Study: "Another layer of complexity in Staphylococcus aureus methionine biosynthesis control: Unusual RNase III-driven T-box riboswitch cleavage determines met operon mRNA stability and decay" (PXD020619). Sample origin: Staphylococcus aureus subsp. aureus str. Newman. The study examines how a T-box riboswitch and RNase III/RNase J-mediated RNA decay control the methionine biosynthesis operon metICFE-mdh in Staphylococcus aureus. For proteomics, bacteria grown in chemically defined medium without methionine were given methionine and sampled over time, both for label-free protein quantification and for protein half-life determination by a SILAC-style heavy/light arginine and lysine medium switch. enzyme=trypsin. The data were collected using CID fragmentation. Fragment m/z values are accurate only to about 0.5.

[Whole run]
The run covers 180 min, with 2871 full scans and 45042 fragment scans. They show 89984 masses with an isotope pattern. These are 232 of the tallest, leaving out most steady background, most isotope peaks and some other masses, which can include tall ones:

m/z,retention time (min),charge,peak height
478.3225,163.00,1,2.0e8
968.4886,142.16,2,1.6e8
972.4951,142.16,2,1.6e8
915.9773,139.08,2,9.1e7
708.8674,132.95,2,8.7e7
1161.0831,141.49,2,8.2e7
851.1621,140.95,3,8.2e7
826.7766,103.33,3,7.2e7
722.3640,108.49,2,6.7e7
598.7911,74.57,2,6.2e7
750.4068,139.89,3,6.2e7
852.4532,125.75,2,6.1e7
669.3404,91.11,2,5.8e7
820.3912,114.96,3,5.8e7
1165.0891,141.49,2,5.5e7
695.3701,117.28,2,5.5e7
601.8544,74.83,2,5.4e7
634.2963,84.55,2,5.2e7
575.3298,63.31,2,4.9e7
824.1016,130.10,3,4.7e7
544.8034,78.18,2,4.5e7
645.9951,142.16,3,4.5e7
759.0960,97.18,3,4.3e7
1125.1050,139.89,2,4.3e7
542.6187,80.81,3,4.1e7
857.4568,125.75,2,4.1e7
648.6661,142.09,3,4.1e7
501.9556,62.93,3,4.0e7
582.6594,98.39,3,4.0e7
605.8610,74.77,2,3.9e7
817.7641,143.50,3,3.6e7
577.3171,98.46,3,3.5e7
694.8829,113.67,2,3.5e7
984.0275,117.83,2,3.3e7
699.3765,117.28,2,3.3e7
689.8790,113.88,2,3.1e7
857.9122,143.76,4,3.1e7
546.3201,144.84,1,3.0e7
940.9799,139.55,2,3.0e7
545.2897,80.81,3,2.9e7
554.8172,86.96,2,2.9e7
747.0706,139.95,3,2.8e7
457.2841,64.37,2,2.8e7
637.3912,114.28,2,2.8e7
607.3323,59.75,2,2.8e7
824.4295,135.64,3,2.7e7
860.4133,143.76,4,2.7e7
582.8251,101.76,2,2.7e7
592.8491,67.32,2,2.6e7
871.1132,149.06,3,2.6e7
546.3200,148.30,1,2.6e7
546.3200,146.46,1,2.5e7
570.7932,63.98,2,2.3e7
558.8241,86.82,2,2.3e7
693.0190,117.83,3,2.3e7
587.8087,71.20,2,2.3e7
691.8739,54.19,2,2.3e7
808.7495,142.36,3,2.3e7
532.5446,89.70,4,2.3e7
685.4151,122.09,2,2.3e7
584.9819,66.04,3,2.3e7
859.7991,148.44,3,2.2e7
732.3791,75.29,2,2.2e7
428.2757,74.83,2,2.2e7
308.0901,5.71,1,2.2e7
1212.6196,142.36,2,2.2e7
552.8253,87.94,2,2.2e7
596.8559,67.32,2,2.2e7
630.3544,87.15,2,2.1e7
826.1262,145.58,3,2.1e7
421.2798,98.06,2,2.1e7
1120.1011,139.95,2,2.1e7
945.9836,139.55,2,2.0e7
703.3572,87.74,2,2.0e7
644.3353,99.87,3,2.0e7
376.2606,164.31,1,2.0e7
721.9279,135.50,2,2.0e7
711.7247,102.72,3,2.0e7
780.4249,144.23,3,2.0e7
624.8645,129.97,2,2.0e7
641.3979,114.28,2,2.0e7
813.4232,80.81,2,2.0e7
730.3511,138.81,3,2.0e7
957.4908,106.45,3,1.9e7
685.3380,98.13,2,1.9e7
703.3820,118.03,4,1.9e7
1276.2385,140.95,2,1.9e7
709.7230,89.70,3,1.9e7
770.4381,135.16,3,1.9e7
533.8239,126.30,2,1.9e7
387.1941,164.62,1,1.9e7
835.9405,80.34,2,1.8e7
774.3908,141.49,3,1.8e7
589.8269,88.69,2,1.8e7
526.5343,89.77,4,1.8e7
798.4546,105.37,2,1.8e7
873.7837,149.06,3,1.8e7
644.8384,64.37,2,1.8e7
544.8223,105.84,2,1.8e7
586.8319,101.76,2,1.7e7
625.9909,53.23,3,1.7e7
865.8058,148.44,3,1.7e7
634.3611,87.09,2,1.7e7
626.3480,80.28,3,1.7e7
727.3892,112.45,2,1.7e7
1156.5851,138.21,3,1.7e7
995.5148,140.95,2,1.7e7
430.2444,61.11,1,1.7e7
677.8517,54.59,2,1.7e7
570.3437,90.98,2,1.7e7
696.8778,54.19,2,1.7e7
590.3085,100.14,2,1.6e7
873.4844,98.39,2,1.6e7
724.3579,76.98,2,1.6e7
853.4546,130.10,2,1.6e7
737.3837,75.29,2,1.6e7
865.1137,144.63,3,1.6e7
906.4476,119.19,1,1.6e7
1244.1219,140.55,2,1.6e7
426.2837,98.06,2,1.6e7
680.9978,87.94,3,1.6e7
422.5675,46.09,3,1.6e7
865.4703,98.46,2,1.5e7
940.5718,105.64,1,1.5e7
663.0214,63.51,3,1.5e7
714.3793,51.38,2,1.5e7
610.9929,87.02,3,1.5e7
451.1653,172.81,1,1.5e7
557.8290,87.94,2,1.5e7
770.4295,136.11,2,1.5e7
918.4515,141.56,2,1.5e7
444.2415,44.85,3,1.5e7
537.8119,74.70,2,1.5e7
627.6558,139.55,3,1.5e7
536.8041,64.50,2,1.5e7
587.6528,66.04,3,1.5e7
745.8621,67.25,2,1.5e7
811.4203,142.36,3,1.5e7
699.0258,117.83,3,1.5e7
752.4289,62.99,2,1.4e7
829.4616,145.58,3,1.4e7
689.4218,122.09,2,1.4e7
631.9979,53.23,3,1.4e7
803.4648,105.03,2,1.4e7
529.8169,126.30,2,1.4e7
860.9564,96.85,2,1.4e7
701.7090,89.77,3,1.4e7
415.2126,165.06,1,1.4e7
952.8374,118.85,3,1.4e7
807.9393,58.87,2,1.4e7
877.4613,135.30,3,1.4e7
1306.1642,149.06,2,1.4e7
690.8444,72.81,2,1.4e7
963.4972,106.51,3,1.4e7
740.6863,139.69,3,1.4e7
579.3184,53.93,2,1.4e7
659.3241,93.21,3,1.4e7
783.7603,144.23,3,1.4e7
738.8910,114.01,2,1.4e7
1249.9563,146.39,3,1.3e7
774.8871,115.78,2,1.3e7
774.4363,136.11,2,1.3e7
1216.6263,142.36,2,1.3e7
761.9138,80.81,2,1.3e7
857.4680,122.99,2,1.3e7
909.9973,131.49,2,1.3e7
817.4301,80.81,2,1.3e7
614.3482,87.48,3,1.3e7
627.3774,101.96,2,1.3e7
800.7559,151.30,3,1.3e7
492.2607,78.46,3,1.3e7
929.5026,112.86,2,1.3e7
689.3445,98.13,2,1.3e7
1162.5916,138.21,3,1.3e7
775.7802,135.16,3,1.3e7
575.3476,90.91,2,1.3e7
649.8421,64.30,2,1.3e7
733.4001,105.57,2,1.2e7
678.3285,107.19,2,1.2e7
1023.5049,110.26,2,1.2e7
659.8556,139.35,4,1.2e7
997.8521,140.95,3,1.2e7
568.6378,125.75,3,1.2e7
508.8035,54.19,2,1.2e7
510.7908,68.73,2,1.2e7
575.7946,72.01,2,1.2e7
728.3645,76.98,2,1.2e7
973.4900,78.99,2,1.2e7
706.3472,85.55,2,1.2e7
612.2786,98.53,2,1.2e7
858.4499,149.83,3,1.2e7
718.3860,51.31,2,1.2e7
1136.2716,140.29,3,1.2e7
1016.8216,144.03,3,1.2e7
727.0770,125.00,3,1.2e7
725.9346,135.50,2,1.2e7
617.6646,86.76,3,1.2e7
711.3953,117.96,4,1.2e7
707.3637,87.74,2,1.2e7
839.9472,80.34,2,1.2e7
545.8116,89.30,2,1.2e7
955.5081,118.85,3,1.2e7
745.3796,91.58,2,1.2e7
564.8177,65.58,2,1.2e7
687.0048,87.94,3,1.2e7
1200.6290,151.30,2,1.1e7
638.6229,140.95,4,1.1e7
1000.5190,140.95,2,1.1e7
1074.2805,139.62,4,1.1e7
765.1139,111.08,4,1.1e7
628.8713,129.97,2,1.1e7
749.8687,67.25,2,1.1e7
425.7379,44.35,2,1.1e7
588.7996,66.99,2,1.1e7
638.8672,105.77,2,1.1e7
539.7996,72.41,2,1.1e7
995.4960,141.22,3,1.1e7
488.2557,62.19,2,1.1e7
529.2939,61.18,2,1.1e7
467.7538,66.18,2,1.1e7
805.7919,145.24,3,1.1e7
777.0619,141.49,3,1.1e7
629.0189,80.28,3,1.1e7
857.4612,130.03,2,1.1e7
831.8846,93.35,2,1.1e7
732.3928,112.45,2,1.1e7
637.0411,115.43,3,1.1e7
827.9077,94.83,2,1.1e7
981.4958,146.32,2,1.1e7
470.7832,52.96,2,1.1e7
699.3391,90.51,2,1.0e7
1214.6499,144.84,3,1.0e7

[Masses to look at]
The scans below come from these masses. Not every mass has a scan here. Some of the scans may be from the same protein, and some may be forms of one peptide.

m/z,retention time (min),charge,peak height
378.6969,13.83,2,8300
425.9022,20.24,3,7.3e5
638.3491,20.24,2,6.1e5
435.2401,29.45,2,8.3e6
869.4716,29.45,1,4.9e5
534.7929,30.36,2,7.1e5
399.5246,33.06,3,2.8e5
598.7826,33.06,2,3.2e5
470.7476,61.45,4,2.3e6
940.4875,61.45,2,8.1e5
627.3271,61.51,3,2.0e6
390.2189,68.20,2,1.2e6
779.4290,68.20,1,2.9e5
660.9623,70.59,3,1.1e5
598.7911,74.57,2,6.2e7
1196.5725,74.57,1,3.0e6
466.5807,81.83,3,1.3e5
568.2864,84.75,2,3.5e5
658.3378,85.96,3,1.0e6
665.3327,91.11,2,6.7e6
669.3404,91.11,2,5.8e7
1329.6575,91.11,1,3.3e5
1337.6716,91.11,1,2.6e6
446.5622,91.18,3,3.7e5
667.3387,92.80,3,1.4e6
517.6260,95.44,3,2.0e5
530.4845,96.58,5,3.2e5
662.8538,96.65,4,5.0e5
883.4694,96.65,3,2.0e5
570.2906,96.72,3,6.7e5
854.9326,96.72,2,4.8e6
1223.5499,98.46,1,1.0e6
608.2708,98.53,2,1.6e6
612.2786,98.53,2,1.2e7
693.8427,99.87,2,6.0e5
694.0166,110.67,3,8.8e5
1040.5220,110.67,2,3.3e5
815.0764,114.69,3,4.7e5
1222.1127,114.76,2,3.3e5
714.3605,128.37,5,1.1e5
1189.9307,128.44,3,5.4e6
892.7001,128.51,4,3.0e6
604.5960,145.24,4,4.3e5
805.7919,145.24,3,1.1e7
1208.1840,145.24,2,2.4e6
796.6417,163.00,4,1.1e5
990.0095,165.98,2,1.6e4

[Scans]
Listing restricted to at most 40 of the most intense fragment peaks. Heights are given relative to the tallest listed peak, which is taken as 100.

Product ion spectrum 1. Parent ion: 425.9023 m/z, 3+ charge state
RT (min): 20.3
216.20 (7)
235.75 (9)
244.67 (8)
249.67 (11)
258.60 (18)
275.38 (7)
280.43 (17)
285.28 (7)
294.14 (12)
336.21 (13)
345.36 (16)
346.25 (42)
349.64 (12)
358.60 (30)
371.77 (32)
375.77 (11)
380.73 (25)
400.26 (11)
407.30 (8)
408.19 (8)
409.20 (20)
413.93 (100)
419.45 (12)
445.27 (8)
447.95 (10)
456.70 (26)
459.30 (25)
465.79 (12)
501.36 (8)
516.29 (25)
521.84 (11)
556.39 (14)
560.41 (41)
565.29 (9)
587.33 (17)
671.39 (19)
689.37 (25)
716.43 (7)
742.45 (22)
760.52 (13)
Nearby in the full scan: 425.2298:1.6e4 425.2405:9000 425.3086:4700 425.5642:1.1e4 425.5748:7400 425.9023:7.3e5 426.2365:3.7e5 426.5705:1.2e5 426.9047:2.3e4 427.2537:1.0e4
Peaks accounted for: 275.38: y2; 346.25: y3; 459.30: y4; 560.41: y5; 689.37: y6; 345.36: y6 2+; 760.52: y7; 380.73: y7 2+; 216.20: b2; 445.27: b4; 516.29: b5; 258.60: b5 2+; 587.33: b6; 294.14: b6 2+; 716.43: b7; 358.60: b7 2+; 409.20: b8 2+; 465.79: b9 2+; 501.36: b10 2+; 565.29: b11 2+; 671.39: y6-H2O; 742.45: y7-H2O; 371.77: y7-H2O 2+; 285.28: b6-H2O 2+; 349.64: b7-H2O 2+; 400.26: b8-H2O 2+; 556.39: b11-H2O 2+
Interpretation: SKQTAAETLAQK
Estimated confidence: 0.99
Source protein: Pyruvate dehydrogenase E1 component subunit alpha (pdhA, P60089)

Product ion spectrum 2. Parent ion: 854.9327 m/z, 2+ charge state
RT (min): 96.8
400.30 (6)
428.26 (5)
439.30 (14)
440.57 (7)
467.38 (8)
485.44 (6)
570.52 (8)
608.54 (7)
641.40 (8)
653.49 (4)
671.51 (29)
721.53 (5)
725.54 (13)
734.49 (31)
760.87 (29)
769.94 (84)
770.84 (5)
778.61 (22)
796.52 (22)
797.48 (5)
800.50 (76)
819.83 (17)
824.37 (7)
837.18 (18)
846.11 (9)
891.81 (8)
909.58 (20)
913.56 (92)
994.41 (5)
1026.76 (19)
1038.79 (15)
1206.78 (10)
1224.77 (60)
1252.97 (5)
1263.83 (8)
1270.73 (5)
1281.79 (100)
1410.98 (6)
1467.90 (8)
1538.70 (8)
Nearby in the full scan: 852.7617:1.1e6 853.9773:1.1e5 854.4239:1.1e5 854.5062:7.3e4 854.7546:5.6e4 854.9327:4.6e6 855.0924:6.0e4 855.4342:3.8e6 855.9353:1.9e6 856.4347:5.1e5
Peaks accounted for: 439.30: y3; 570.52: y4; 671.51: y5; 800.50: y6; 913.56: y7; 1026.76: y8; 1224.77: y10; 1281.79: y11; 641.40: y11 2+; 1410.98: y12; 1467.90: y13; 734.49: y13 2+; 769.94: y14 2+; 819.83: y15 2+; 428.26: b5; 485.44: b6; 796.52: b9; 909.58: b10; 1038.79: b11; 1270.73: b13; 653.49: y5-H2O; 1206.78: y10-H2O; 1263.83: y11-H2O; 725.54: y13-H2O 2+; 467.38: b6-H2O; 778.61: b9-H2O; 400.30: a5; 846.11: precursor-H2O 2+; 797.48: b9 isotope
Interpretation: AVAGEGPTLIETMTYR
Estimated confidence: 0.99
Source protein: Pyruvate dehydrogenase E1 component subunit alpha (pdhA, P60089)

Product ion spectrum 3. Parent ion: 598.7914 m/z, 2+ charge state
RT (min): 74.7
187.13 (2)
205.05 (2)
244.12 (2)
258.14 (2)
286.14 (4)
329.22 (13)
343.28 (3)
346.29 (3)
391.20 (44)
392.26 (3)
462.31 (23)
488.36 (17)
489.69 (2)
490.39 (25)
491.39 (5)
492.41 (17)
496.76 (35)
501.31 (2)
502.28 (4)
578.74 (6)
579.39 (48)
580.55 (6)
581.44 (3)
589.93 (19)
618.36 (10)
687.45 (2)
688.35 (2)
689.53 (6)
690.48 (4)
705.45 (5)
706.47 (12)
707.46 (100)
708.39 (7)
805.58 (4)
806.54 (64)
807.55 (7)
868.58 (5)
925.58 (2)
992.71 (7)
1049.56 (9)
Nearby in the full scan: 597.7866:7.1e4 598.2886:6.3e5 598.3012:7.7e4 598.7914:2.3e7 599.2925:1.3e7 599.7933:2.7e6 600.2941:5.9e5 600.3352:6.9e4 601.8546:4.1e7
Peaks accounted for: 329.22: y3; 492.41: y4; 579.39: y5; 707.46: y6; 806.54: y7; 992.71: y8; 496.76: y8 2+; 1049.56: y9; 205.05: b2; 391.20: b3; 490.39: b4; 618.36: b5; 705.45: b6; 868.58: b7; 925.58: b8; 689.53: y6-H2O; 187.13: b2-H2O; 687.45: b6-H2O; 462.31: a4; 589.93: precursor-H2O 2+; 392.26: b3 isotope; 491.39: b4 isotope; 580.55: y5 isotope; 708.39: y6 isotope; 807.55: y7 isotope
Interpretation: FGWVQSYGSR[+10.0083]
Estimated confidence: 0.99
Source protein: 5-methyltetrahydropteroyltriglutamate--homocysteine methyltransferase (metE, A6QE38)

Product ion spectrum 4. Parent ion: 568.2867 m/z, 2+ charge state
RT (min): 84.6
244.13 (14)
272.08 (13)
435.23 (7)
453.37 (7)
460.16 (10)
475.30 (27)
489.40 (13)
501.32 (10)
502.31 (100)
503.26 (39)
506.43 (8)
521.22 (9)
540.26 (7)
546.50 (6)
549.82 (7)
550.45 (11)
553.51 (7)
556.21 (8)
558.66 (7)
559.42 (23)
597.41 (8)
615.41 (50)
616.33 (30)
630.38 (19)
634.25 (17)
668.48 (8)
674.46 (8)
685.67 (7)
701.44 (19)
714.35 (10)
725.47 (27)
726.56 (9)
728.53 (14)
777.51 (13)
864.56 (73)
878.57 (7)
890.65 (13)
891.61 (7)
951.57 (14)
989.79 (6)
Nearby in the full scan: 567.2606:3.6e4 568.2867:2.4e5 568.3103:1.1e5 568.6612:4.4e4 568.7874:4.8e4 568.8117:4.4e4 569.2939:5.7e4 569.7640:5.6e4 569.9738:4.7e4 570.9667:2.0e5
Peaks accounted for: 502.31: y4; 615.41: y5; 728.53: y6; 521.22: b4; 634.25: b5; 951.57: b8; 559.42: precursor-H2O 2+; 503.26: y4 isotope
Interpretation: EDYILPGYR[+10.0083]
Estimated confidence: 0.99
Source protein: Pyruvate dehydrogenase E1 component subunit alpha (pdhA, P60089)

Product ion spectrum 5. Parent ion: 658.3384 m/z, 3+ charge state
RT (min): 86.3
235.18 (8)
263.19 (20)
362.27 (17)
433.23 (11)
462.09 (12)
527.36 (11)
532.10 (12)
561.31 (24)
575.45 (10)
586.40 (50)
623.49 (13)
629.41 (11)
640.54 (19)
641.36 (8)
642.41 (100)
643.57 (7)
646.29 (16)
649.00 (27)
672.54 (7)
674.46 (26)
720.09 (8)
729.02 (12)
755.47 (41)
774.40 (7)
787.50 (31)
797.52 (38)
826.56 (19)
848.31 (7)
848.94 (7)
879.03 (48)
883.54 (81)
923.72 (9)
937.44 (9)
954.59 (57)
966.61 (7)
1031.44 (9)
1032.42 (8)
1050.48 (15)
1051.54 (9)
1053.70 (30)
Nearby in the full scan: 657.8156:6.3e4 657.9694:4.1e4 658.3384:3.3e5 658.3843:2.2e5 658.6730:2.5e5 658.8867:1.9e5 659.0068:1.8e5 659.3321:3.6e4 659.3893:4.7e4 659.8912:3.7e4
Peaks accounted for: 672.54: y6; 787.50: y7; 923.72: y8; 729.02: y12 2+; 797.52: y13 2+; 532.10: y13 3+; 879.03: y14 2+; 586.40: y14 3+; 646.29: b5; 774.40: b6; 937.44: b7; 1050.48: b8; 720.09: y12-H2O 2+; 362.27: b3-H2O; 642.41: b10-H2O 2+; 1051.54: b8 isotope
Interpretation: SEYHEQYLK[+8.0142]DAVLSFK[+8.0142]
Estimated confidence: 0.99
Source protein: 5-methyltetrahydropteroyltriglutamate--homocysteine methyltransferase (metE, A6QE38)

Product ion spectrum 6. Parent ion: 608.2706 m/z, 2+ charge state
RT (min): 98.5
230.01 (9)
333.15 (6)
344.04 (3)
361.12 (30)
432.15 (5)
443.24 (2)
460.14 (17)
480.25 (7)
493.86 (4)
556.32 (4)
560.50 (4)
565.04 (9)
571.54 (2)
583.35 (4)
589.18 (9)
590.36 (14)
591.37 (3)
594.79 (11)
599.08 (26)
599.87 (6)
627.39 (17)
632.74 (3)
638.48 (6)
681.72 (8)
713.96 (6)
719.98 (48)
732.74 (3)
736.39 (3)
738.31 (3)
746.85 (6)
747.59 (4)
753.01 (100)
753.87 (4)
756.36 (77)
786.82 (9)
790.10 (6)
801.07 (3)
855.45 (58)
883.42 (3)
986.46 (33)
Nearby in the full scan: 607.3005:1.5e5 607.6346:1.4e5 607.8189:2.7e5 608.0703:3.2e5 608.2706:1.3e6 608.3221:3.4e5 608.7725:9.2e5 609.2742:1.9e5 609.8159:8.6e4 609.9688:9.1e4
Peaks accounted for: 480.25: y4; 627.39: y5; 756.36: y6; 855.45: y7; 986.46: y8; 493.86: y8 2+; 230.01: b2; 361.12: b3; 460.14: b4; 589.18: b5; 736.39: b6; 883.42: b7; 738.31: y6-H2O; 344.04: b3-NH3; 443.24: b4-NH3; 432.15: a4; 599.08: precursor-H2O 2+
Interpretation: NDMVEFFGEK
Estimated confidence: 0.99
Source protein: 5-methyltetrahydropteroyltriglutamate--homocysteine methyltransferase (metE, A6QE38)

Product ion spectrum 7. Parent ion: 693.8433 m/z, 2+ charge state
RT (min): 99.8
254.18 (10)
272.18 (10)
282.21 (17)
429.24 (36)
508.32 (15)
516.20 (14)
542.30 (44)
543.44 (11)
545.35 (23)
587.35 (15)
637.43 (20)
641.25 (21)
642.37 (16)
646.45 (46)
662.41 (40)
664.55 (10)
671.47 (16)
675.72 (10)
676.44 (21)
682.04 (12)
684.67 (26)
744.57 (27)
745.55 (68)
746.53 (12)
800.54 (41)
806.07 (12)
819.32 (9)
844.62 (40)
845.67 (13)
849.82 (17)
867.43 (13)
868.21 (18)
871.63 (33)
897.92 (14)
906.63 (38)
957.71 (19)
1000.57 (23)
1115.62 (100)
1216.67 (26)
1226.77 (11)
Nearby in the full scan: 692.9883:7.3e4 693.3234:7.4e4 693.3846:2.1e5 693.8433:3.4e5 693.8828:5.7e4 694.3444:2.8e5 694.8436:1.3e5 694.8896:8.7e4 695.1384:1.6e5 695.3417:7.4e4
Peaks accounted for: 508.32: y4; 637.43: y5; 800.54: y6; 871.63: y7; 1000.57: y8; 1115.62: y9; 1216.67: y10; 272.18: b2; 516.20: b4; 587.35: b5; 254.18: b2-H2O
Interpretation: [+57.0215]-ITDEAYETFLK
Estimated confidence: 0.75
Close rivals: other, probability 0.25
Source protein: 5-methyltetrahydropteroyltriglutamate--homocysteine methyltransferase (metE, A6QE38), if the peptide is right

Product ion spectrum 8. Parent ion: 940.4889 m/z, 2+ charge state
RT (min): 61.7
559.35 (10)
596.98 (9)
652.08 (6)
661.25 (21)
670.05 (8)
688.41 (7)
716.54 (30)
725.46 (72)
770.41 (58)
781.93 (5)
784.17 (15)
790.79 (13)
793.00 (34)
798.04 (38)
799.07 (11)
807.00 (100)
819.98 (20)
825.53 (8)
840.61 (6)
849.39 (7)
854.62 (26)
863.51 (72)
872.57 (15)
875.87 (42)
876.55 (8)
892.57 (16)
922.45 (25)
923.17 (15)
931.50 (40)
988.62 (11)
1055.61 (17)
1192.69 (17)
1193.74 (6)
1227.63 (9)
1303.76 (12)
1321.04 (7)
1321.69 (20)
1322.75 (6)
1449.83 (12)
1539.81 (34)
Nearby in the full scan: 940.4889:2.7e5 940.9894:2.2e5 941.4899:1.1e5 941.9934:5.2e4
Peaks accounted for: 688.41: y5; 825.53: y6; 988.62: y7; 875.87: y14 2+; 892.57: b8; 1055.61: b9; 1192.69: b10; 596.98: b10 2+; 1321.69: b11; 1449.83: b12; 725.46: b12 2+; 807.00: b13 2+; 863.51: b14 2+; 781.93: y12-H2O 2+; 1303.76: b11-H2O; 559.35: y4 or y8 2+; 931.50: precursor-H2O 2+; 1193.74: b10 isotope; 1322.75: b11 isotope
Interpretation: EGLPLR[+10.0083]SEYHEQYLK[+8.0142]
Estimated confidence: 0.99
Source protein: 5-methyltetrahydropteroyltriglutamate--homocysteine methyltransferase (metE, A6QE38)

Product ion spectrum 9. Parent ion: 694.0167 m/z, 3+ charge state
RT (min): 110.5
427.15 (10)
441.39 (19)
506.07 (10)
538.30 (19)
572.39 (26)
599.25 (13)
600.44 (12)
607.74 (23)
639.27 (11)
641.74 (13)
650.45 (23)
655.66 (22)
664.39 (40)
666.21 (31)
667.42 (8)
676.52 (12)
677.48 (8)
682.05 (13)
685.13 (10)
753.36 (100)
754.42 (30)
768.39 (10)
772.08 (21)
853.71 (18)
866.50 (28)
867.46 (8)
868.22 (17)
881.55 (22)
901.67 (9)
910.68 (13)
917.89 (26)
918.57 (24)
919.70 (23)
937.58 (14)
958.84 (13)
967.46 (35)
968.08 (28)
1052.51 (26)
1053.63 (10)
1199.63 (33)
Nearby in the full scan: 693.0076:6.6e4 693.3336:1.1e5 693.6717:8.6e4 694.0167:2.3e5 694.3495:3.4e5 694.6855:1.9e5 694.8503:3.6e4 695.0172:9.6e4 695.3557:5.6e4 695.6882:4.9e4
Peaks accounted for: 538.30: y4; 666.21: y5; 753.36: y6; 866.50: y7; 937.58: y8; 1052.51: y9; 1199.63: y10; 768.39: b7; 881.55: b8; 441.39: b8 2+; 572.39: b10 2+; 607.74: b11 2+; 664.39: b12 2+; 772.08: b14 2+; 853.71: b15 2+; 917.89: b16 2+; 967.46: b17 2+; 754.42: y6 isotope; 867.46: y7 isotope; 1053.63: y9 isotope
Interpretation: NKPEGQNIFDALSQYEVK
Estimated confidence: 0.99
Source protein: MutT/nudix family protein (NWMN_1571, A0A0H3KGZ4)

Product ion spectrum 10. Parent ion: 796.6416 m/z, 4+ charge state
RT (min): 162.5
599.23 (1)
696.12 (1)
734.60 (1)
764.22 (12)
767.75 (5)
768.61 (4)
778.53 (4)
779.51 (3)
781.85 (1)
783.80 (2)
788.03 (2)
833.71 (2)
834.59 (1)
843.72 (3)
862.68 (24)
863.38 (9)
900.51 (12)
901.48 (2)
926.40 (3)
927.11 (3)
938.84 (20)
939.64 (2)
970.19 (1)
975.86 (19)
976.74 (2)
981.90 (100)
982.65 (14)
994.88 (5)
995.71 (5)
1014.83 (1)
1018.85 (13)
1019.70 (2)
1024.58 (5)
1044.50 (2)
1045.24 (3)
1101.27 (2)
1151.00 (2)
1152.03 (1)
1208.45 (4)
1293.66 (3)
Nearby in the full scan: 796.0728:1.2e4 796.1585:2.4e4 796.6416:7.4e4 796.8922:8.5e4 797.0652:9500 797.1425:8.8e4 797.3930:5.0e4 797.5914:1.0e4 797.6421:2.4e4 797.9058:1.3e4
Peaks accounted for: 764.22: y6; 863.38: y7; 926.40: y15 2+; 994.88: y16 2+; 1101.27: y18 2+; 862.68: y22 3+; 900.51: y23 3+; 938.84: y24 3+; 981.90: y25 3+; 975.86: y25-H2O 3+ or y25-NH3 3+
Interpretation: IQEDIGLDVLVHGEFER[+10.0083]NDMVEFFGEK[+8.0142]
Estimated confidence: 0.99
Source protein: 5-methyltetrahydropteroyltriglutamate--homocysteine methyltransferase (metE, A6QE38)

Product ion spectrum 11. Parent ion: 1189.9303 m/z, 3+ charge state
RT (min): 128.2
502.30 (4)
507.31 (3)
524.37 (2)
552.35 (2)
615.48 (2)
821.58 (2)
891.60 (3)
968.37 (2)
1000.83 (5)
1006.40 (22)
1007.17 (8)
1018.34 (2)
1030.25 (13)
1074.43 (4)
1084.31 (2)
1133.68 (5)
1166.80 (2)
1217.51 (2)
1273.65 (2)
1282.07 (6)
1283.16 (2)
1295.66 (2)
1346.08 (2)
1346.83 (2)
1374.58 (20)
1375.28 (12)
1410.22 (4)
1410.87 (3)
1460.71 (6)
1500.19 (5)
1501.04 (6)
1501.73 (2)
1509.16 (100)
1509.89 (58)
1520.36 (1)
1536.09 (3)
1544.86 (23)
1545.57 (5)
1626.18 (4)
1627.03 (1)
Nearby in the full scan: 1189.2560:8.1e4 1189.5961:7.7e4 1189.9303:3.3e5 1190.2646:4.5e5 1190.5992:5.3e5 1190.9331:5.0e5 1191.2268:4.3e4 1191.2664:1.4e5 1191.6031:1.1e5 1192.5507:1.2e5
Peaks accounted for: 502.30: y4; 891.60: y7; 1074.43: y18 2+; 1374.58: y24 2+; 1460.71: y26 2+; 1509.16: y27 2+; 1030.25: y28 3+; 1626.18: y29 2+; 552.35: b5; 1006.40: y8 or b10
Interpretation: LGFYAPTAGQEASQLASQYALEK[+8.0142]EDYILPGYR[+10.0083]
Estimated confidence: 0.90
Source protein: Pyruvate dehydrogenase E1 component subunit alpha (pdhA, P60089)

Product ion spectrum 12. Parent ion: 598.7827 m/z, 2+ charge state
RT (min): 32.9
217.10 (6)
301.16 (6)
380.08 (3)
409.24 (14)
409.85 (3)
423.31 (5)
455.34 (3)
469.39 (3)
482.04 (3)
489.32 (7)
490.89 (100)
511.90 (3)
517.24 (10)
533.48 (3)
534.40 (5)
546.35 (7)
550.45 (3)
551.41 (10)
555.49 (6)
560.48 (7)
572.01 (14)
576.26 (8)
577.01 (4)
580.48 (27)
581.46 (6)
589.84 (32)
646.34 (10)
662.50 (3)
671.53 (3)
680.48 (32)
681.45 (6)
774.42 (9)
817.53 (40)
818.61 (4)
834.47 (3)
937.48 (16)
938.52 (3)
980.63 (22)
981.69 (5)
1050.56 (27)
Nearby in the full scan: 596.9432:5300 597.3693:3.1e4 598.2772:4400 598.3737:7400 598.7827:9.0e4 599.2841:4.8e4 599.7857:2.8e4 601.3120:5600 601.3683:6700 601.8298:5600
Compared with scan 5, the neutral mass is about 776.44 Da lighter. Shared peaks include scan 5's b5, b6, b7 and b8. Shifted by that mass, divided by the ion's charge: scan 5's y13 2+ to 409.24 (y6 2+ here), y14 2+ to 490.89 (y7 2+ here).
Peaks accounted for: 423.31: y3; 551.41: y4; 680.48: y5; 817.53: y6; 409.24: y6 2+; 980.63: y7; 490.89: y7 2+; 555.49: y8 2+; 217.10: b2; 517.24: b4; 646.34: b5; 774.42: b6; 937.48: b7; 1050.56: b8; 533.48: y4-H2O; 534.40: y4-NH3; 662.50: y5-H2O; 546.35: y8-H2O 2+; 489.32: a4; 589.84: precursor-H2O 2+; 681.45: y5 isotope; 818.61: y6 isotope; 938.52: b7 isotope; 981.69: y7 isotope
Interpretation: SEYHEQYLK
Estimated confidence: 0.99
Source protein: 5-methyltetrahydropteroyltriglutamate--homocysteine methyltransferase (metE, A6QE38)

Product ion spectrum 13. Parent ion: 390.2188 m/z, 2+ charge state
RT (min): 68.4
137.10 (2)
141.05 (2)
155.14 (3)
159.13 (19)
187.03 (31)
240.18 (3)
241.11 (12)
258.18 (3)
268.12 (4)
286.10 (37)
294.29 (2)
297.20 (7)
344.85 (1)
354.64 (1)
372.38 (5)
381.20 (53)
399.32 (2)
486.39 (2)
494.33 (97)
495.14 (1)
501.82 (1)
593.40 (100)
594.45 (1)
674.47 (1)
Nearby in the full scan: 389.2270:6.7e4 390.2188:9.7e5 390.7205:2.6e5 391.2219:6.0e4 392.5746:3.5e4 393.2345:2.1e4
Peaks accounted for: 494.33: y4; 593.40: y5; 297.20: y5 2+; 187.03: b2; 286.10: b3; 486.39: b5; 268.12: b3-H2O; 159.13: a2; 258.18: a3; 495.14: y4 isotope; 594.45: y5 isotope
Interpretation: DAVLSFK
Estimated confidence: 0.99
Source protein: 5-methyltetrahydropteroyltriglutamate--homocysteine methyltransferase (metE, A6QE38)

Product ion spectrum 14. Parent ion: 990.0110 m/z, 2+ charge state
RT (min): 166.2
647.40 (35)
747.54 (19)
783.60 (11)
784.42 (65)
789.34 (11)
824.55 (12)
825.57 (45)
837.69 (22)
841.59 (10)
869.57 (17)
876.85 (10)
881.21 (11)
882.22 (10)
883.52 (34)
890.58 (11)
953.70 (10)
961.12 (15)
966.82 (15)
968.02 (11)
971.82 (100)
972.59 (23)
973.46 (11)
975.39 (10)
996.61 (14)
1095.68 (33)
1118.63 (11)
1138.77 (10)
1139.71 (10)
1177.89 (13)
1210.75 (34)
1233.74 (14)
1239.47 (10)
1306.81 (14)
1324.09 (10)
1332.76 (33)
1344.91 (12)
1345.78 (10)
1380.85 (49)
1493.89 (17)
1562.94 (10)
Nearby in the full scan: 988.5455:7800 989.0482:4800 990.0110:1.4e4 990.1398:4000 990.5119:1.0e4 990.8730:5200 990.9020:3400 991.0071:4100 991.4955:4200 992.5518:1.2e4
Peaks accounted for: 647.40: y5; 784.42: y6; 883.52: y7; 996.61: y8; 1095.68: y9; 1210.75: y10; 1380.85: y12; 1493.89: y13; 747.54: y13 2+; 869.57: y15 2+; 1332.76: b12; 1306.81: y11-NH3
Interpretation: IQEDIGLDVLVHGEFER[+10.0083]
Estimated confidence: 0.99
Source protein: 5-methyltetrahydropteroyltriglutamate--homocysteine methyltransferase (metE, A6QE38)

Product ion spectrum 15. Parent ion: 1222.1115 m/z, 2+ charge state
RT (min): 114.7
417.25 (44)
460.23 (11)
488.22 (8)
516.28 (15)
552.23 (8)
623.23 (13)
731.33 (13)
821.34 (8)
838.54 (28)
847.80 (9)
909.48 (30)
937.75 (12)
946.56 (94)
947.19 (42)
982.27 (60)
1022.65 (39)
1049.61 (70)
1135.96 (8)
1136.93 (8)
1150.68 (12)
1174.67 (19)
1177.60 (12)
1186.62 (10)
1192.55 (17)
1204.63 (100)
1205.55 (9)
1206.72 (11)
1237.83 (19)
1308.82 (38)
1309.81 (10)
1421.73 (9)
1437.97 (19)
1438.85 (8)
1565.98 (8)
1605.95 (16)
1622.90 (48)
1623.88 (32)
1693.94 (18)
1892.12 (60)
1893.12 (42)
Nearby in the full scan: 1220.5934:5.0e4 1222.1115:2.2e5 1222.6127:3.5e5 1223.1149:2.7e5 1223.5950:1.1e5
Peaks accounted for: 460.23: y4; 623.23: y5; 838.54: y7; 909.48: y8; 1022.65: y9; 1150.68: y10; 1237.83: y11; 1308.82: y12; 1437.97: y13; 1565.98: y14; 1622.90: y15; 1693.94: y16; 847.80: y16 2+; 1892.12: y18; 946.56: y18 2+; 982.27: y19 2+; 1136.93: y21 2+; 552.23: b5; 821.34: b8; 1135.96: b11; 1206.72: b12; 1421.73: b14; 1605.95: b16; 937.75: y18-H2O 2+; 1309.81: y12 isotope; 1438.85: y13 isotope; 1623.88: y15 isotope; 1893.12: y18 isotope
Interpretation: LGFYAPTAGQEASQLASQYALEK
Estimated confidence: 0.99
Source protein: Pyruvate dehydrogenase E1 component subunit alpha (pdhA, P60089)

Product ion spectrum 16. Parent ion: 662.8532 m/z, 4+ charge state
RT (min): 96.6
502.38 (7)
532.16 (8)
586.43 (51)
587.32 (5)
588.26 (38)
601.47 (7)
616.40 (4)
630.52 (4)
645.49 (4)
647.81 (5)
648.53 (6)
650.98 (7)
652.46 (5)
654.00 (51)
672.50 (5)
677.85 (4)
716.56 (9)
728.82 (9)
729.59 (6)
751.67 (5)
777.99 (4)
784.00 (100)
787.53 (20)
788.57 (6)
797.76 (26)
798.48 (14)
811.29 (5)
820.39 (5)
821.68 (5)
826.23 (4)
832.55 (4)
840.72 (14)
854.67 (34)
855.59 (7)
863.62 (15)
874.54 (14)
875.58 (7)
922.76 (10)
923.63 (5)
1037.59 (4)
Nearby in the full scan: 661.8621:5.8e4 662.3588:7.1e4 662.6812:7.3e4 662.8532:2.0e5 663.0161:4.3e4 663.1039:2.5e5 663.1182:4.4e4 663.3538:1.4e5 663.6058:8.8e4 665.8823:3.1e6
Against scan 5, this peptide measures about 675.39 Da heavier. Shared peaks include scan 5's y6, y7, y12 2+, y13 2+ and y14 3+.
Peaks accounted for: 502.38: y4; 601.47: y5; 672.50: y6; 787.53: y7; 728.82: y12 2+; 797.76: y13 2+; 586.43: y14 3+; 784.00: y19 3+; 840.72: y21 3+; 863.62: b14 2+; 874.54: b8-H2O; 1037.59: b9-H2O; 854.67: b14-H2O 2+; 922.76: b15-H2O 2+; 716.56: b12-H2O 2+ or b18 3+; 788.57: y7 isotope
Interpretation: EGLPLR[+10.0083]SEYHEQYLK[+8.0142]DAVLSFK[+8.0142]
Estimated confidence: 0.99
Source protein: 5-methyltetrahydropteroyltriglutamate--homocysteine methyltransferase (metE, A6QE38)

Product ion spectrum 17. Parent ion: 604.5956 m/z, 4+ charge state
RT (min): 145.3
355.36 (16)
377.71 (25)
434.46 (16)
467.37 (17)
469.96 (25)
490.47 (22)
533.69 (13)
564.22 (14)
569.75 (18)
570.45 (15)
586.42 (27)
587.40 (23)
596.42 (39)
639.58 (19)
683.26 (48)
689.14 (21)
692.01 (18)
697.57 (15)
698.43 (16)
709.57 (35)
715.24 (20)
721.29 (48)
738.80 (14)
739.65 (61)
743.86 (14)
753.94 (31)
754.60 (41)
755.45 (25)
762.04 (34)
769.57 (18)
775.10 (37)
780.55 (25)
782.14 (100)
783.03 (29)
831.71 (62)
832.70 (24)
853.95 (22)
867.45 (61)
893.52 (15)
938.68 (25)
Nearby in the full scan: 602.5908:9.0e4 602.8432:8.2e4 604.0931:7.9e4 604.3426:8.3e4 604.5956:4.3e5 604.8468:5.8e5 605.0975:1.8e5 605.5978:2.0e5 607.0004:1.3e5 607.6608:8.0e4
Peaks accounted for: 467.37: y5; 596.42: y6; 709.57: y7; 355.36: y7 2+; 780.55: y8; 893.52: y9; 739.65: y14 2+; 775.10: y15 2+; 831.71: y16 2+; 570.45: b5; 754.60: b7; 938.68: b9; 762.04: b14 2+; 853.95: b16 2+; 683.26: y13 2+ or b6; 867.45: b8 or y17 2+; 755.45: b7 isotope
Interpretation: VVQDQIALAINEEVLALEAAGIK[+8.0142]
Estimated confidence: 0.90
Source protein: 5-methyltetrahydropteroyltriglutamate--homocysteine methyltransferase (metE, A6QE38)

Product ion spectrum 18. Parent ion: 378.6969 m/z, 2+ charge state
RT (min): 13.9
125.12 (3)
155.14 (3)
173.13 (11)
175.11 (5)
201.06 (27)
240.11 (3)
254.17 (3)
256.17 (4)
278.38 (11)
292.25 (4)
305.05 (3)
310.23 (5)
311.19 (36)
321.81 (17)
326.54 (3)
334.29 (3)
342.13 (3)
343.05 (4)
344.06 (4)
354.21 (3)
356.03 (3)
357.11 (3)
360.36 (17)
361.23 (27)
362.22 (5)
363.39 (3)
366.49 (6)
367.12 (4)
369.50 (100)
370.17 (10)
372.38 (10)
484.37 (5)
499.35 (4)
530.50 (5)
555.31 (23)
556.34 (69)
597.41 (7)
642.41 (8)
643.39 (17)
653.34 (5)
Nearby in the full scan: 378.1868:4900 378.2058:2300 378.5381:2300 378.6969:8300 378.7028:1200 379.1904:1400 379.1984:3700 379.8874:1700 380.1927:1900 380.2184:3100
Peaks accounted for: 256.17: y2; 499.35: y5; 556.34: y6; 643.39: y7; 201.06: b2; 372.38: b5; 240.11: b3-H2O; 354.21: b5-H2O; 555.31: b7-NH3; 173.13: a2; 369.50: precursor-H2O 2+
Interpretation: LSGGGEAR[+10.0083]
Estimated confidence: 0.99
Source protein: MutT/nudix family protein (NWMN_1571, A0A0H3KGZ4)

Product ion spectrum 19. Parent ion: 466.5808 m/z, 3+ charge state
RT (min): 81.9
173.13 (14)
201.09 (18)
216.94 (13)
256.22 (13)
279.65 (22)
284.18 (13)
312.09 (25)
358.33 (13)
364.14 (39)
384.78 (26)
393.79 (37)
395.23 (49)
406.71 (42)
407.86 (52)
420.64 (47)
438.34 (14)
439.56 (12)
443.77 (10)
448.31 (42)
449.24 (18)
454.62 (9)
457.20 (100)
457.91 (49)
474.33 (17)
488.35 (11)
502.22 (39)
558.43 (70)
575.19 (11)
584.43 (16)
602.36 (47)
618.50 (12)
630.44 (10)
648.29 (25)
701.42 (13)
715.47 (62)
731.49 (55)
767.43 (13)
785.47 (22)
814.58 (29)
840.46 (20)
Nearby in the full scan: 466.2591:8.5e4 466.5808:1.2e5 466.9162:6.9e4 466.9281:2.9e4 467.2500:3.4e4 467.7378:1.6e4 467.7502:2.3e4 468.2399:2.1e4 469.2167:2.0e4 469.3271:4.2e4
Peaks accounted for: 395.23: y3; 558.43: y4; 384.78: y6 2+; 584.43: y9 2+; 630.44: b5; 364.14: b6 2+; 840.46: b7; 420.64: b7 2+; 502.22: b8 2+
Interpretation: MVHDFPIYPIR[+10.0083]
Estimated confidence: 0.99
Source protein: Esterase-like protein (NWMN_2251, A0A0H3KA53)

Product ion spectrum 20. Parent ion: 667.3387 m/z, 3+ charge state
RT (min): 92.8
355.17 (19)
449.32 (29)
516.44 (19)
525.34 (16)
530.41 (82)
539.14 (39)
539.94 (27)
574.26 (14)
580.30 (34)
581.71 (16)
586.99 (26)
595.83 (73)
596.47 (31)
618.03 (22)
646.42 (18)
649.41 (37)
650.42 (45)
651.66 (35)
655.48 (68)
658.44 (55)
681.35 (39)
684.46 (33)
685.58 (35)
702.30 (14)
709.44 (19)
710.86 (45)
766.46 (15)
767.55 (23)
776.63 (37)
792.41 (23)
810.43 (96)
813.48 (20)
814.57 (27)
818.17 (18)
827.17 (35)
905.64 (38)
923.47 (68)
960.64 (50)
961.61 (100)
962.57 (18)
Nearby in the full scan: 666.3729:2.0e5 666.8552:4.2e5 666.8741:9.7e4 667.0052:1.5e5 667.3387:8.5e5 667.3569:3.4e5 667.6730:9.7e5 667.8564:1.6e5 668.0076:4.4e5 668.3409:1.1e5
Peaks accounted for: 449.32: y3; 681.35: y5; 810.43: y6; 923.47: y7; 618.03: y10 2+; 646.42: y11 2+; 709.44: b7; 355.17: b7 2+; 766.46: b8; 539.14: b11 2+; 595.83: b12 2+; 776.63: b15 2+; 827.17: b16 2+; 792.41: y6-H2O; 586.99: b12-H2O 2+; 767.55: b15-H2O 2+; 580.30: y4 or b6; 710.86: y12 2+ or b14 2+
Interpretation: DR[+10.0083]AVAGEGPTLIETMTYR[+10.0083]
Estimated confidence: 0.99
Source protein: Pyruvate dehydrogenase E1 component subunit alpha (pdhA, P60089)

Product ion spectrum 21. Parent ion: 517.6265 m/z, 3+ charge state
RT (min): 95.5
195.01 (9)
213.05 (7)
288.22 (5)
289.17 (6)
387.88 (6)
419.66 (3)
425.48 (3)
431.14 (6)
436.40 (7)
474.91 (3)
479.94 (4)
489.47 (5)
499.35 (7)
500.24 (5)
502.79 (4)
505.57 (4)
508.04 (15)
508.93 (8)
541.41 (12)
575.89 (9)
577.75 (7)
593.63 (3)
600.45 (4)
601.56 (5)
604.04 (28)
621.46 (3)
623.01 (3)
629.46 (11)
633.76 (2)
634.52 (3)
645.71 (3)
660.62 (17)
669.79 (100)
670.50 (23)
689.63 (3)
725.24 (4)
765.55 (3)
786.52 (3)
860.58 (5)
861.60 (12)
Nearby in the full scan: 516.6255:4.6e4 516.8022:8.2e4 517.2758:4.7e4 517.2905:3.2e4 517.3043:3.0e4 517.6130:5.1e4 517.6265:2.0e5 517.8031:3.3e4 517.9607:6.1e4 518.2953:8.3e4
Peaks accounted for: 629.46: y5; 436.40: y7 2+; 660.62: y11 2+; 213.05: b2-H2O
Interpretation: TEIK[+8.0142]TVEIPFETK[+8.0142]
Estimated confidence: 0.98
Source protein: YSIRK-type signal peptide-containing protein (G0Y31_11630, A0A6G4N7M8)

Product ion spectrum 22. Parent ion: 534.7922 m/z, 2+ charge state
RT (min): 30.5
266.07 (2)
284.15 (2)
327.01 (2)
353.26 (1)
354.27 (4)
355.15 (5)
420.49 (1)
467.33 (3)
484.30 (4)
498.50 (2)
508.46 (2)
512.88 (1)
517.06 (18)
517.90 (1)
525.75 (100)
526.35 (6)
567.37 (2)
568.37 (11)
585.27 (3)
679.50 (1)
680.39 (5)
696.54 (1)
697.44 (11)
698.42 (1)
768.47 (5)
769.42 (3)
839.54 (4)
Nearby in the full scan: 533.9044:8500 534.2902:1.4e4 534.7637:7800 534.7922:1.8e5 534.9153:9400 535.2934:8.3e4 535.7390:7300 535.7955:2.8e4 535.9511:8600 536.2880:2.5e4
Peaks accounted for: 467.33: y4; 568.37: y5; 697.44: y6; 839.54: y8; 680.39: y6-NH3; 284.15: b3-NH3; 355.15: b4-NH3; 484.30: b5-NH3; 585.27: b6-NH3; 525.75: precursor-H2O 2+
Interpretation: QTAAETLAQK[+8.0142]
Estimated confidence: 0.99
Source protein: Pyruvate dehydrogenase E1 component subunit alpha (pdhA, P60089)

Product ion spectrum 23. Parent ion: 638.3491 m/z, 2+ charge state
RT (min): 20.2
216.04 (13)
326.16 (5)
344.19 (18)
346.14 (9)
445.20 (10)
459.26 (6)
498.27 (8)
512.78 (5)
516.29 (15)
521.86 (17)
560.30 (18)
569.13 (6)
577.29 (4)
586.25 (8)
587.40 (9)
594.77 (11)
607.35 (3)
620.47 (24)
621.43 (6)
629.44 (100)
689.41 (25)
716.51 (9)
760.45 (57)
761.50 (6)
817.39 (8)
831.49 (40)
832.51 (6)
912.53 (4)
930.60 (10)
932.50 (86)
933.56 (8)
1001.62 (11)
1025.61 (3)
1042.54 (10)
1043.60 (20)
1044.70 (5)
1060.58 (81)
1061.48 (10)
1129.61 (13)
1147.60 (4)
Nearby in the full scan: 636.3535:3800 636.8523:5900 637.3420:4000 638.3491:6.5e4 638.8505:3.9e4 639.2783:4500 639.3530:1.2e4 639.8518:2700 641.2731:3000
The same neutral mass as scan 1, at another charge and at about the same time. The peaks in common include that scan's b5, b6, b7, y3, y4, y5, y6 and y7.
Peaks accounted for: 346.14: y3; 459.26: y4; 560.30: y5; 689.41: y6; 760.45: y7; 831.49: y8; 932.50: y9; 1060.58: y10; 594.77: y11 2+; 216.04: b2; 344.19: b3; 445.20: b4; 516.29: b5; 587.40: b6; 716.51: b7; 817.39: b8; 930.60: b9; 1001.62: b10; 1129.61: b11; 1042.54: y10-H2O; 1043.60: y10-NH3; 521.86: y10-H2O 2+; 326.16: b3-H2O; 498.27: b5-H2O; 912.53: b9-H2O; 629.44: precursor-H2O 2+; 761.50: y7 isotope; 832.51: y8 isotope; 933.56: y9 isotope; 1044.70: y10-NH3 isotope; 1061.48: y10 isotope
Interpretation: SKQTAAETLAQK
Estimated confidence: 0.99
Source protein: Pyruvate dehydrogenase E1 component subunit alpha (pdhA, P60089)

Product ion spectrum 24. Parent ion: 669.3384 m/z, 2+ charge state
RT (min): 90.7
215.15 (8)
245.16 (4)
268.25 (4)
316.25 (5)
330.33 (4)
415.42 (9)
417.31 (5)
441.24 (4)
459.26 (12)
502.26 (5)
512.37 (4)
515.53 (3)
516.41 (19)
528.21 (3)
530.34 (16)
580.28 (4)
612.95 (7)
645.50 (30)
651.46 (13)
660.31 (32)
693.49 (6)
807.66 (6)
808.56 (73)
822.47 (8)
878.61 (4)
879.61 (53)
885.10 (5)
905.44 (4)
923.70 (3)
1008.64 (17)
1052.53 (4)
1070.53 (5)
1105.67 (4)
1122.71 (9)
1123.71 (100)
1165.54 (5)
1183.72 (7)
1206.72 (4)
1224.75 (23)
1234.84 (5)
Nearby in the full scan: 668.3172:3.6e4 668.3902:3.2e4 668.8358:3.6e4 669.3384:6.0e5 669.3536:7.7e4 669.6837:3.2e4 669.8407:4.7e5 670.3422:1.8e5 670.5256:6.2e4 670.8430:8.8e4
Peaks accounted for: 268.25: y2; 415.42: y3; 516.41: y4; 645.50: y5; 808.56: y6; 879.61: y7; 1008.64: y8; 1123.71: y9; 1224.75: y10; 612.95: y10 2+; 215.15: b2; 330.33: b3; 459.26: b4; 530.34: b5; 693.49: b6; 822.47: b7; 923.70: b8; 1070.53: b9; 1183.72: b10; 1105.67: y9-H2O; 1206.72: y10-H2O; 441.24: b4-H2O; 512.37: b5-H2O; 905.44: b8-H2O; 1052.53: b9-H2O; 1165.54: b10-H2O; 660.31: precursor-H2O 2+
Interpretation: ITDEAYETFLK[+8.0142]
Estimated confidence: 0.99
Source protein: 5-methyltetrahydropteroyltriglutamate--homocysteine methyltransferase (metE, A6QE38)

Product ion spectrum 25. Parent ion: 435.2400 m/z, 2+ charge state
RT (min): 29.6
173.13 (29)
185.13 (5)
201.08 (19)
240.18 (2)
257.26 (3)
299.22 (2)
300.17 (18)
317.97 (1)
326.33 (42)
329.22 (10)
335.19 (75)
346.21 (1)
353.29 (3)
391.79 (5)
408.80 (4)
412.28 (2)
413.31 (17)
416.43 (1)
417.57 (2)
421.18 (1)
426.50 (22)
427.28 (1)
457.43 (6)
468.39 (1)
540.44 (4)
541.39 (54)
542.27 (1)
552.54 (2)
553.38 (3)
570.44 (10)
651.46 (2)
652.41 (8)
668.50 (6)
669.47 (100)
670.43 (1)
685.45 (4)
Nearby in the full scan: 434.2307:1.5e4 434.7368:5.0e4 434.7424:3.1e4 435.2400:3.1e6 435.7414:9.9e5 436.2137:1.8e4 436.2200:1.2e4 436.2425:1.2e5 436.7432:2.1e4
Peaks accounted for: 185.13: y1; 300.17: y2; 413.31: y3; 541.39: y4; 669.47: y5; 335.19: y5 2+; 391.79: y6 2+; 201.08: b2; 329.22: b3; 457.43: b4; 570.44: b5; 685.45: b6; 651.46: y5-H2O; 652.41: y5-NH3; 326.33: y5-H2O 2+; 553.38: b5-NH3; 668.50: b6-NH3; 173.13: a2; 426.50: precursor-H2O 2+; 542.27: y4 isotope; 670.43: y5 isotope
Interpretation: SLQQIDR[+10.0083]
Estimated confidence: 0.99
Source protein: 5-methyltetrahydropteroyltriglutamate--homocysteine methyltransferase (metE, A6QE38)

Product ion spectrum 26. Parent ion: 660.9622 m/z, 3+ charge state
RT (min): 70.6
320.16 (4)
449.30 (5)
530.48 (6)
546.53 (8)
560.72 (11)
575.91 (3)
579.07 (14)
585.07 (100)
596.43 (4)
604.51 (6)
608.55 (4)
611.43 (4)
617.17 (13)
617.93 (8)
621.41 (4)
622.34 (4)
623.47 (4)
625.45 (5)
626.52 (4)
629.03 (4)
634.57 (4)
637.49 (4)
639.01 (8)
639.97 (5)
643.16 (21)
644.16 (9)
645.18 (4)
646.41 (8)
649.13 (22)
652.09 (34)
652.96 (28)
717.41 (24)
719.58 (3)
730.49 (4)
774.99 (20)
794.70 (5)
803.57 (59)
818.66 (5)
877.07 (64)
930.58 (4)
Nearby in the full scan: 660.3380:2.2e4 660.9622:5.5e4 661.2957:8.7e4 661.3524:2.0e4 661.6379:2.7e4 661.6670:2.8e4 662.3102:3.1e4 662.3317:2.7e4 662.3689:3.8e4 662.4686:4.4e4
Peaks accounted for: 560.72: y9 2+; 617.17: y10 2+; 717.41: y12 2+; 774.99: y13 2+; 803.57: y14 2+; 877.07: y15 2+; 585.07: y15 3+; 639.01: b12 2+; 579.07: y15-H2O 3+
Interpretation: EVFGDEAIDENGEMNRR
Estimated confidence: 0.99
Source protein: Dephospho-CoA kinase (coaE, P63830)

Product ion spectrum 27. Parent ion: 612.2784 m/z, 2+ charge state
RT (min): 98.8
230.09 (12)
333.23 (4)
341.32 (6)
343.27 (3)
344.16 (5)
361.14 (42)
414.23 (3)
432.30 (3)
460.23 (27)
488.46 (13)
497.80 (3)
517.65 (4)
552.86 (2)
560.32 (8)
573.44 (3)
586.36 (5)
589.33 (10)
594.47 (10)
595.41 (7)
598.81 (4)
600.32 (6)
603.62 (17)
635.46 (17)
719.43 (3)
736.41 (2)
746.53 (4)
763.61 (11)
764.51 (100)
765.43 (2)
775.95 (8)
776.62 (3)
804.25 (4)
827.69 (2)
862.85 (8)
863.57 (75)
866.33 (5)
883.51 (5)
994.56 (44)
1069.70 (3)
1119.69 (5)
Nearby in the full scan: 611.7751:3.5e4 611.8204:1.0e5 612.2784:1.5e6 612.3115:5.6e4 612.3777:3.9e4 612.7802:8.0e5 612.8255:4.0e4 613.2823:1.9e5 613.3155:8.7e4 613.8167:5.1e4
Against scan 6, the neutral mass is about 8.02 Da heavier. Recurring here: that scan's b2, b3, b4, b5, b6 and b7. Shifted by that mass: scan 6's y4 to 488.46, y5 to 635.46, y6 to 764.51, y7 to 863.57, y8 to 994.56.
Peaks accounted for: 341.32: y3; 488.46: y4; 635.46: y5; 764.51: y6; 863.57: y7; 994.56: y8; 497.80: y8 2+; 230.09: b2; 361.14: b3; 460.23: b4; 589.33: b5; 736.41: b6; 883.51: b7; 746.53: y6-H2O; 343.27: b3-H2O; 344.16: b3-NH3; 719.43: b6-NH3; 333.23: a3; 603.62: precursor-H2O 2+; 765.43: y6 isotope
Interpretation: NDMVEFFGEK[+8.0142]
Estimated confidence: 0.99
Source protein: 5-methyltetrahydropteroyltriglutamate--homocysteine methyltransferase (metE, A6QE38)

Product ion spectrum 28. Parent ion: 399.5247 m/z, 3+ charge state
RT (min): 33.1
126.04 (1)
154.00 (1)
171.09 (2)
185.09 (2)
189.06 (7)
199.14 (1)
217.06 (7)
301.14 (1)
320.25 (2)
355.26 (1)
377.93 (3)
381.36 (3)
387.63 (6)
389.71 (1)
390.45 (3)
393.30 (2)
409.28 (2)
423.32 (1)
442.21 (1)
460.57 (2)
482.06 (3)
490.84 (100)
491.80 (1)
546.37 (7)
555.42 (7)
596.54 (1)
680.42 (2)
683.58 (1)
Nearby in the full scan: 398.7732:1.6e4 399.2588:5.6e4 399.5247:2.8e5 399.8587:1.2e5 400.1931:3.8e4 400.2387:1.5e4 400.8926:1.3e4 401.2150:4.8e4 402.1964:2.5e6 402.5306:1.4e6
Same neutral mass as scan 12, at another charge and at about the same time. Recurring here: scan 12's b2, y5, y7 2+ and y8 2+.
Peaks accounted for: 680.42: y5; 490.84: y7 2+; 555.42: y8 2+; 217.06: b2; 387.63: b6 2+; 546.37: y8-H2O 2+; 189.06: a2
Interpretation: SEYHEQYLK
Estimated confidence: 0.99
Source protein: 5-methyltetrahydropteroyltriglutamate--homocysteine methyltransferase (metE, A6QE38)

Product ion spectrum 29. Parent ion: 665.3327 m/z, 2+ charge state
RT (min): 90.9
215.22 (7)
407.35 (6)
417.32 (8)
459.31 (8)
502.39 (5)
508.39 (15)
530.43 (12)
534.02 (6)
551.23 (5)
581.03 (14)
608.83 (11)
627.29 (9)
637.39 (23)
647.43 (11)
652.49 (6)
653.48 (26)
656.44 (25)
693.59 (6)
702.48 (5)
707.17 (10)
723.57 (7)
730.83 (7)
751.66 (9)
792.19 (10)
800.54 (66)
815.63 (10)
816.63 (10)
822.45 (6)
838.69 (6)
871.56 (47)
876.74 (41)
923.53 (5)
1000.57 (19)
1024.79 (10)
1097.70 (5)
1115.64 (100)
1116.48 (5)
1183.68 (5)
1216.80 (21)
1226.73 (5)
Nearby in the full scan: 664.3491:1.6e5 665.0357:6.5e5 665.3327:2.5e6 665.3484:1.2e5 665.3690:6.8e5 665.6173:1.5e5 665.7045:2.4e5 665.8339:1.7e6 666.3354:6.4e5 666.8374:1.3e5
Compared with scan 24, the neutral mass is about 8.01 Da lighter. Shared peaks include scan 24's b2, b4, b5, b6, b7, b8 and b10. Moved by the same mass: that scan's y3 to 407.35, y4 to 508.39, y5 to 637.39, y6 to 800.54, y7 to 871.56.
Peaks accounted for: 407.35: y3; 508.39: y4; 637.39: y5; 800.54: y6; 871.56: y7; 1000.57: y8; 1115.64: y9; 1216.80: y10; 608.83: y10 2+; 215.22: b2; 459.31: b4; 530.43: b5; 693.59: b6; 822.45: b7; 923.53: b8; 1183.68: b10; 1097.70: y9-H2O; 502.39: a5; 656.44: precursor-H2O 2+; 1116.48: y9 isotope
Interpretation: ITDEAYETFLK
Estimated confidence: 0.99
Source protein: 5-methyltetrahydropteroyltriglutamate--homocysteine methyltransferase (metE, A6QE38)

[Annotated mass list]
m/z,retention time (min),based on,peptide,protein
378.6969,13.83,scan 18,LSGGGEAR[+10.0083],MutT/nudix family protein (A0A0H3KGZ4)
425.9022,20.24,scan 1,SKQTAAETLAQK,pdhA
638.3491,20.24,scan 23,SKQTAAETLAQK,pdhA
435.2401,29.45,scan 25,SLQQIDR[+10.0083],metE
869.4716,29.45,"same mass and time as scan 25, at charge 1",SLQQIDR[+10.0083],metE
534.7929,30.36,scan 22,QTAAETLAQK[+8.0142],pdhA
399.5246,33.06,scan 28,SEYHEQYLK,metE
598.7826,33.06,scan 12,SEYHEQYLK,metE
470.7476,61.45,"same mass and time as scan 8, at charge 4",EGLPLR[+10.0083]SEYHEQYLK[+8.0142],metE
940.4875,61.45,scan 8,EGLPLR[+10.0083]SEYHEQYLK[+8.0142],metE
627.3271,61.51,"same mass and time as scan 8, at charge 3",EGLPLR[+10.0083]SEYHEQYLK[+8.0142],metE
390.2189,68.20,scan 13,DAVLSFK,metE
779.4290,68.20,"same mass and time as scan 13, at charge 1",DAVLSFK,metE
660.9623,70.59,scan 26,EVFGDEAIDENGEMNRR,coaE
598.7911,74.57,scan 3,FGWVQSYGSR[+10.0083],metE
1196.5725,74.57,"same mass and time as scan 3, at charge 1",FGWVQSYGSR[+10.0083],metE
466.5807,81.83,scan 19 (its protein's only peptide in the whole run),MVHDFPIYPIR[+10.0083],Esterase-like protein (A0A0H3KA53) (rests on one peptide)
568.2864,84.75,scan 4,EDYILPGYR[+10.0083],pdhA
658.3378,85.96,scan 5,SEYHEQYLK[+8.0142]DAVLSFK[+8.0142],metE
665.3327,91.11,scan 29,ITDEAYETFLK,metE
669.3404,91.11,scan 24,ITDEAYETFLK[+8.0142],metE
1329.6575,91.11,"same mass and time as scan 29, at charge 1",ITDEAYETFLK,metE
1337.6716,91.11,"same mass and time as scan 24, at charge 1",ITDEAYETFLK[+8.0142],metE
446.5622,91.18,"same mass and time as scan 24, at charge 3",ITDEAYETFLK[+8.0142],metE
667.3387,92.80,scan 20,DR[+10.0083]AVAGEGPTLIETMTYR[+10.0083],pdhA
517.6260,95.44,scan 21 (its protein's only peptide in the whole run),TEIK[+8.0142]TVEIPFETK[+8.0142],YSIRK-type signal peptide-containing protein (A0A6G4N7M8) (rests on one peptide)
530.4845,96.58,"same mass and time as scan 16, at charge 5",EGLPLR[+10.0083]SEYHEQYLK[+8.0142]DAVLSFK[+8.0142],metE
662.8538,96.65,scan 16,EGLPLR[+10.0083]SEYHEQYLK[+8.0142]DAVLSFK[+8.0142],metE
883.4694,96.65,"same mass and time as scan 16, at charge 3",EGLPLR[+10.0083]SEYHEQYLK[+8.0142]DAVLSFK[+8.0142],metE
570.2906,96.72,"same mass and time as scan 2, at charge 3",AVAGEGPTLIETMTYR,pdhA
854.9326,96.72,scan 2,AVAGEGPTLIETMTYR,pdhA
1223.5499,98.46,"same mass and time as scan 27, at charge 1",NDMVEFFGEK[+8.0142],metE
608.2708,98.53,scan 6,NDMVEFFGEK,metE
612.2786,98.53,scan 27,NDMVEFFGEK[+8.0142],metE
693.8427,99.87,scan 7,[+57.0215]-ITDEAYETFLK (uncertain),"metE, if the peptide is right"
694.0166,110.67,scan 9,NKPEGQNIFDALSQYEVK,MutT/nudix family protein (A0A0H3KGZ4)
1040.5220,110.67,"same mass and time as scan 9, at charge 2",NKPEGQNIFDALSQYEVK,MutT/nudix family protein (A0A0H3KGZ4)
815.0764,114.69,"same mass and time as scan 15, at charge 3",LGFYAPTAGQEASQLASQYALEK,pdhA
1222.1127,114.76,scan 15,LGFYAPTAGQEASQLASQYALEK,pdhA
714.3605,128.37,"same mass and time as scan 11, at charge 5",LGFYAPTAGQEASQLASQYALEK[+8.0142]EDYILPGYR[+10.0083],pdhA
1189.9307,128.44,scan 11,LGFYAPTAGQEASQLASQYALEK[+8.0142]EDYILPGYR[+10.0083],pdhA
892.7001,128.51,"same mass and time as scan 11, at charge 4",LGFYAPTAGQEASQLASQYALEK[+8.0142]EDYILPGYR[+10.0083],pdhA
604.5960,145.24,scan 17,VVQDQIALAINEEVLALEAAGIK[+8.0142],metE
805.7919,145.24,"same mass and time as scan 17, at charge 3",VVQDQIALAINEEVLALEAAGIK[+8.0142],metE
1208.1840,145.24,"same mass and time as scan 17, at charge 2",VVQDQIALAINEEVLALEAAGIK[+8.0142],metE
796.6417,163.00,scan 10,IQEDIGLDVLVHGEFER[+10.0083]NDMVEFFGEK[+8.0142],metE
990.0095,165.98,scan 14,IQEDIGLDVLVHGEFER[+10.0083],metE

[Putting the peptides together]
- Scans 1, 2, 4, 11, 15, 20, 22 and 23: 7 peptides of Pyruvate dehydrogenase E1 component subunit alpha (pdhA, P60089). These scans cover residues 74-105, 213-224 and 252-269 of its 370 residues.
- Scans 3, 5, 6, 8, 10, 12, 13, 14, 16, 17, 24, 25, 27, 28 and 29: 12 peptides of 5-methyltetrahydropteroyltriglutamate--homocysteine methyltransferase (metE, A6QE38). These scans cover residues 441-451, 460-486, 495-504, 561-583, 594-615 and 700-706 of its 742 residues. Scan 7 may belong here too.
- Scans 9 and 18: 2 peptides of MutT/nudix family protein (NWMN_1571, A0A0H3KGZ4). These scans cover residues 31-48 and 81-88 of its 202 residues.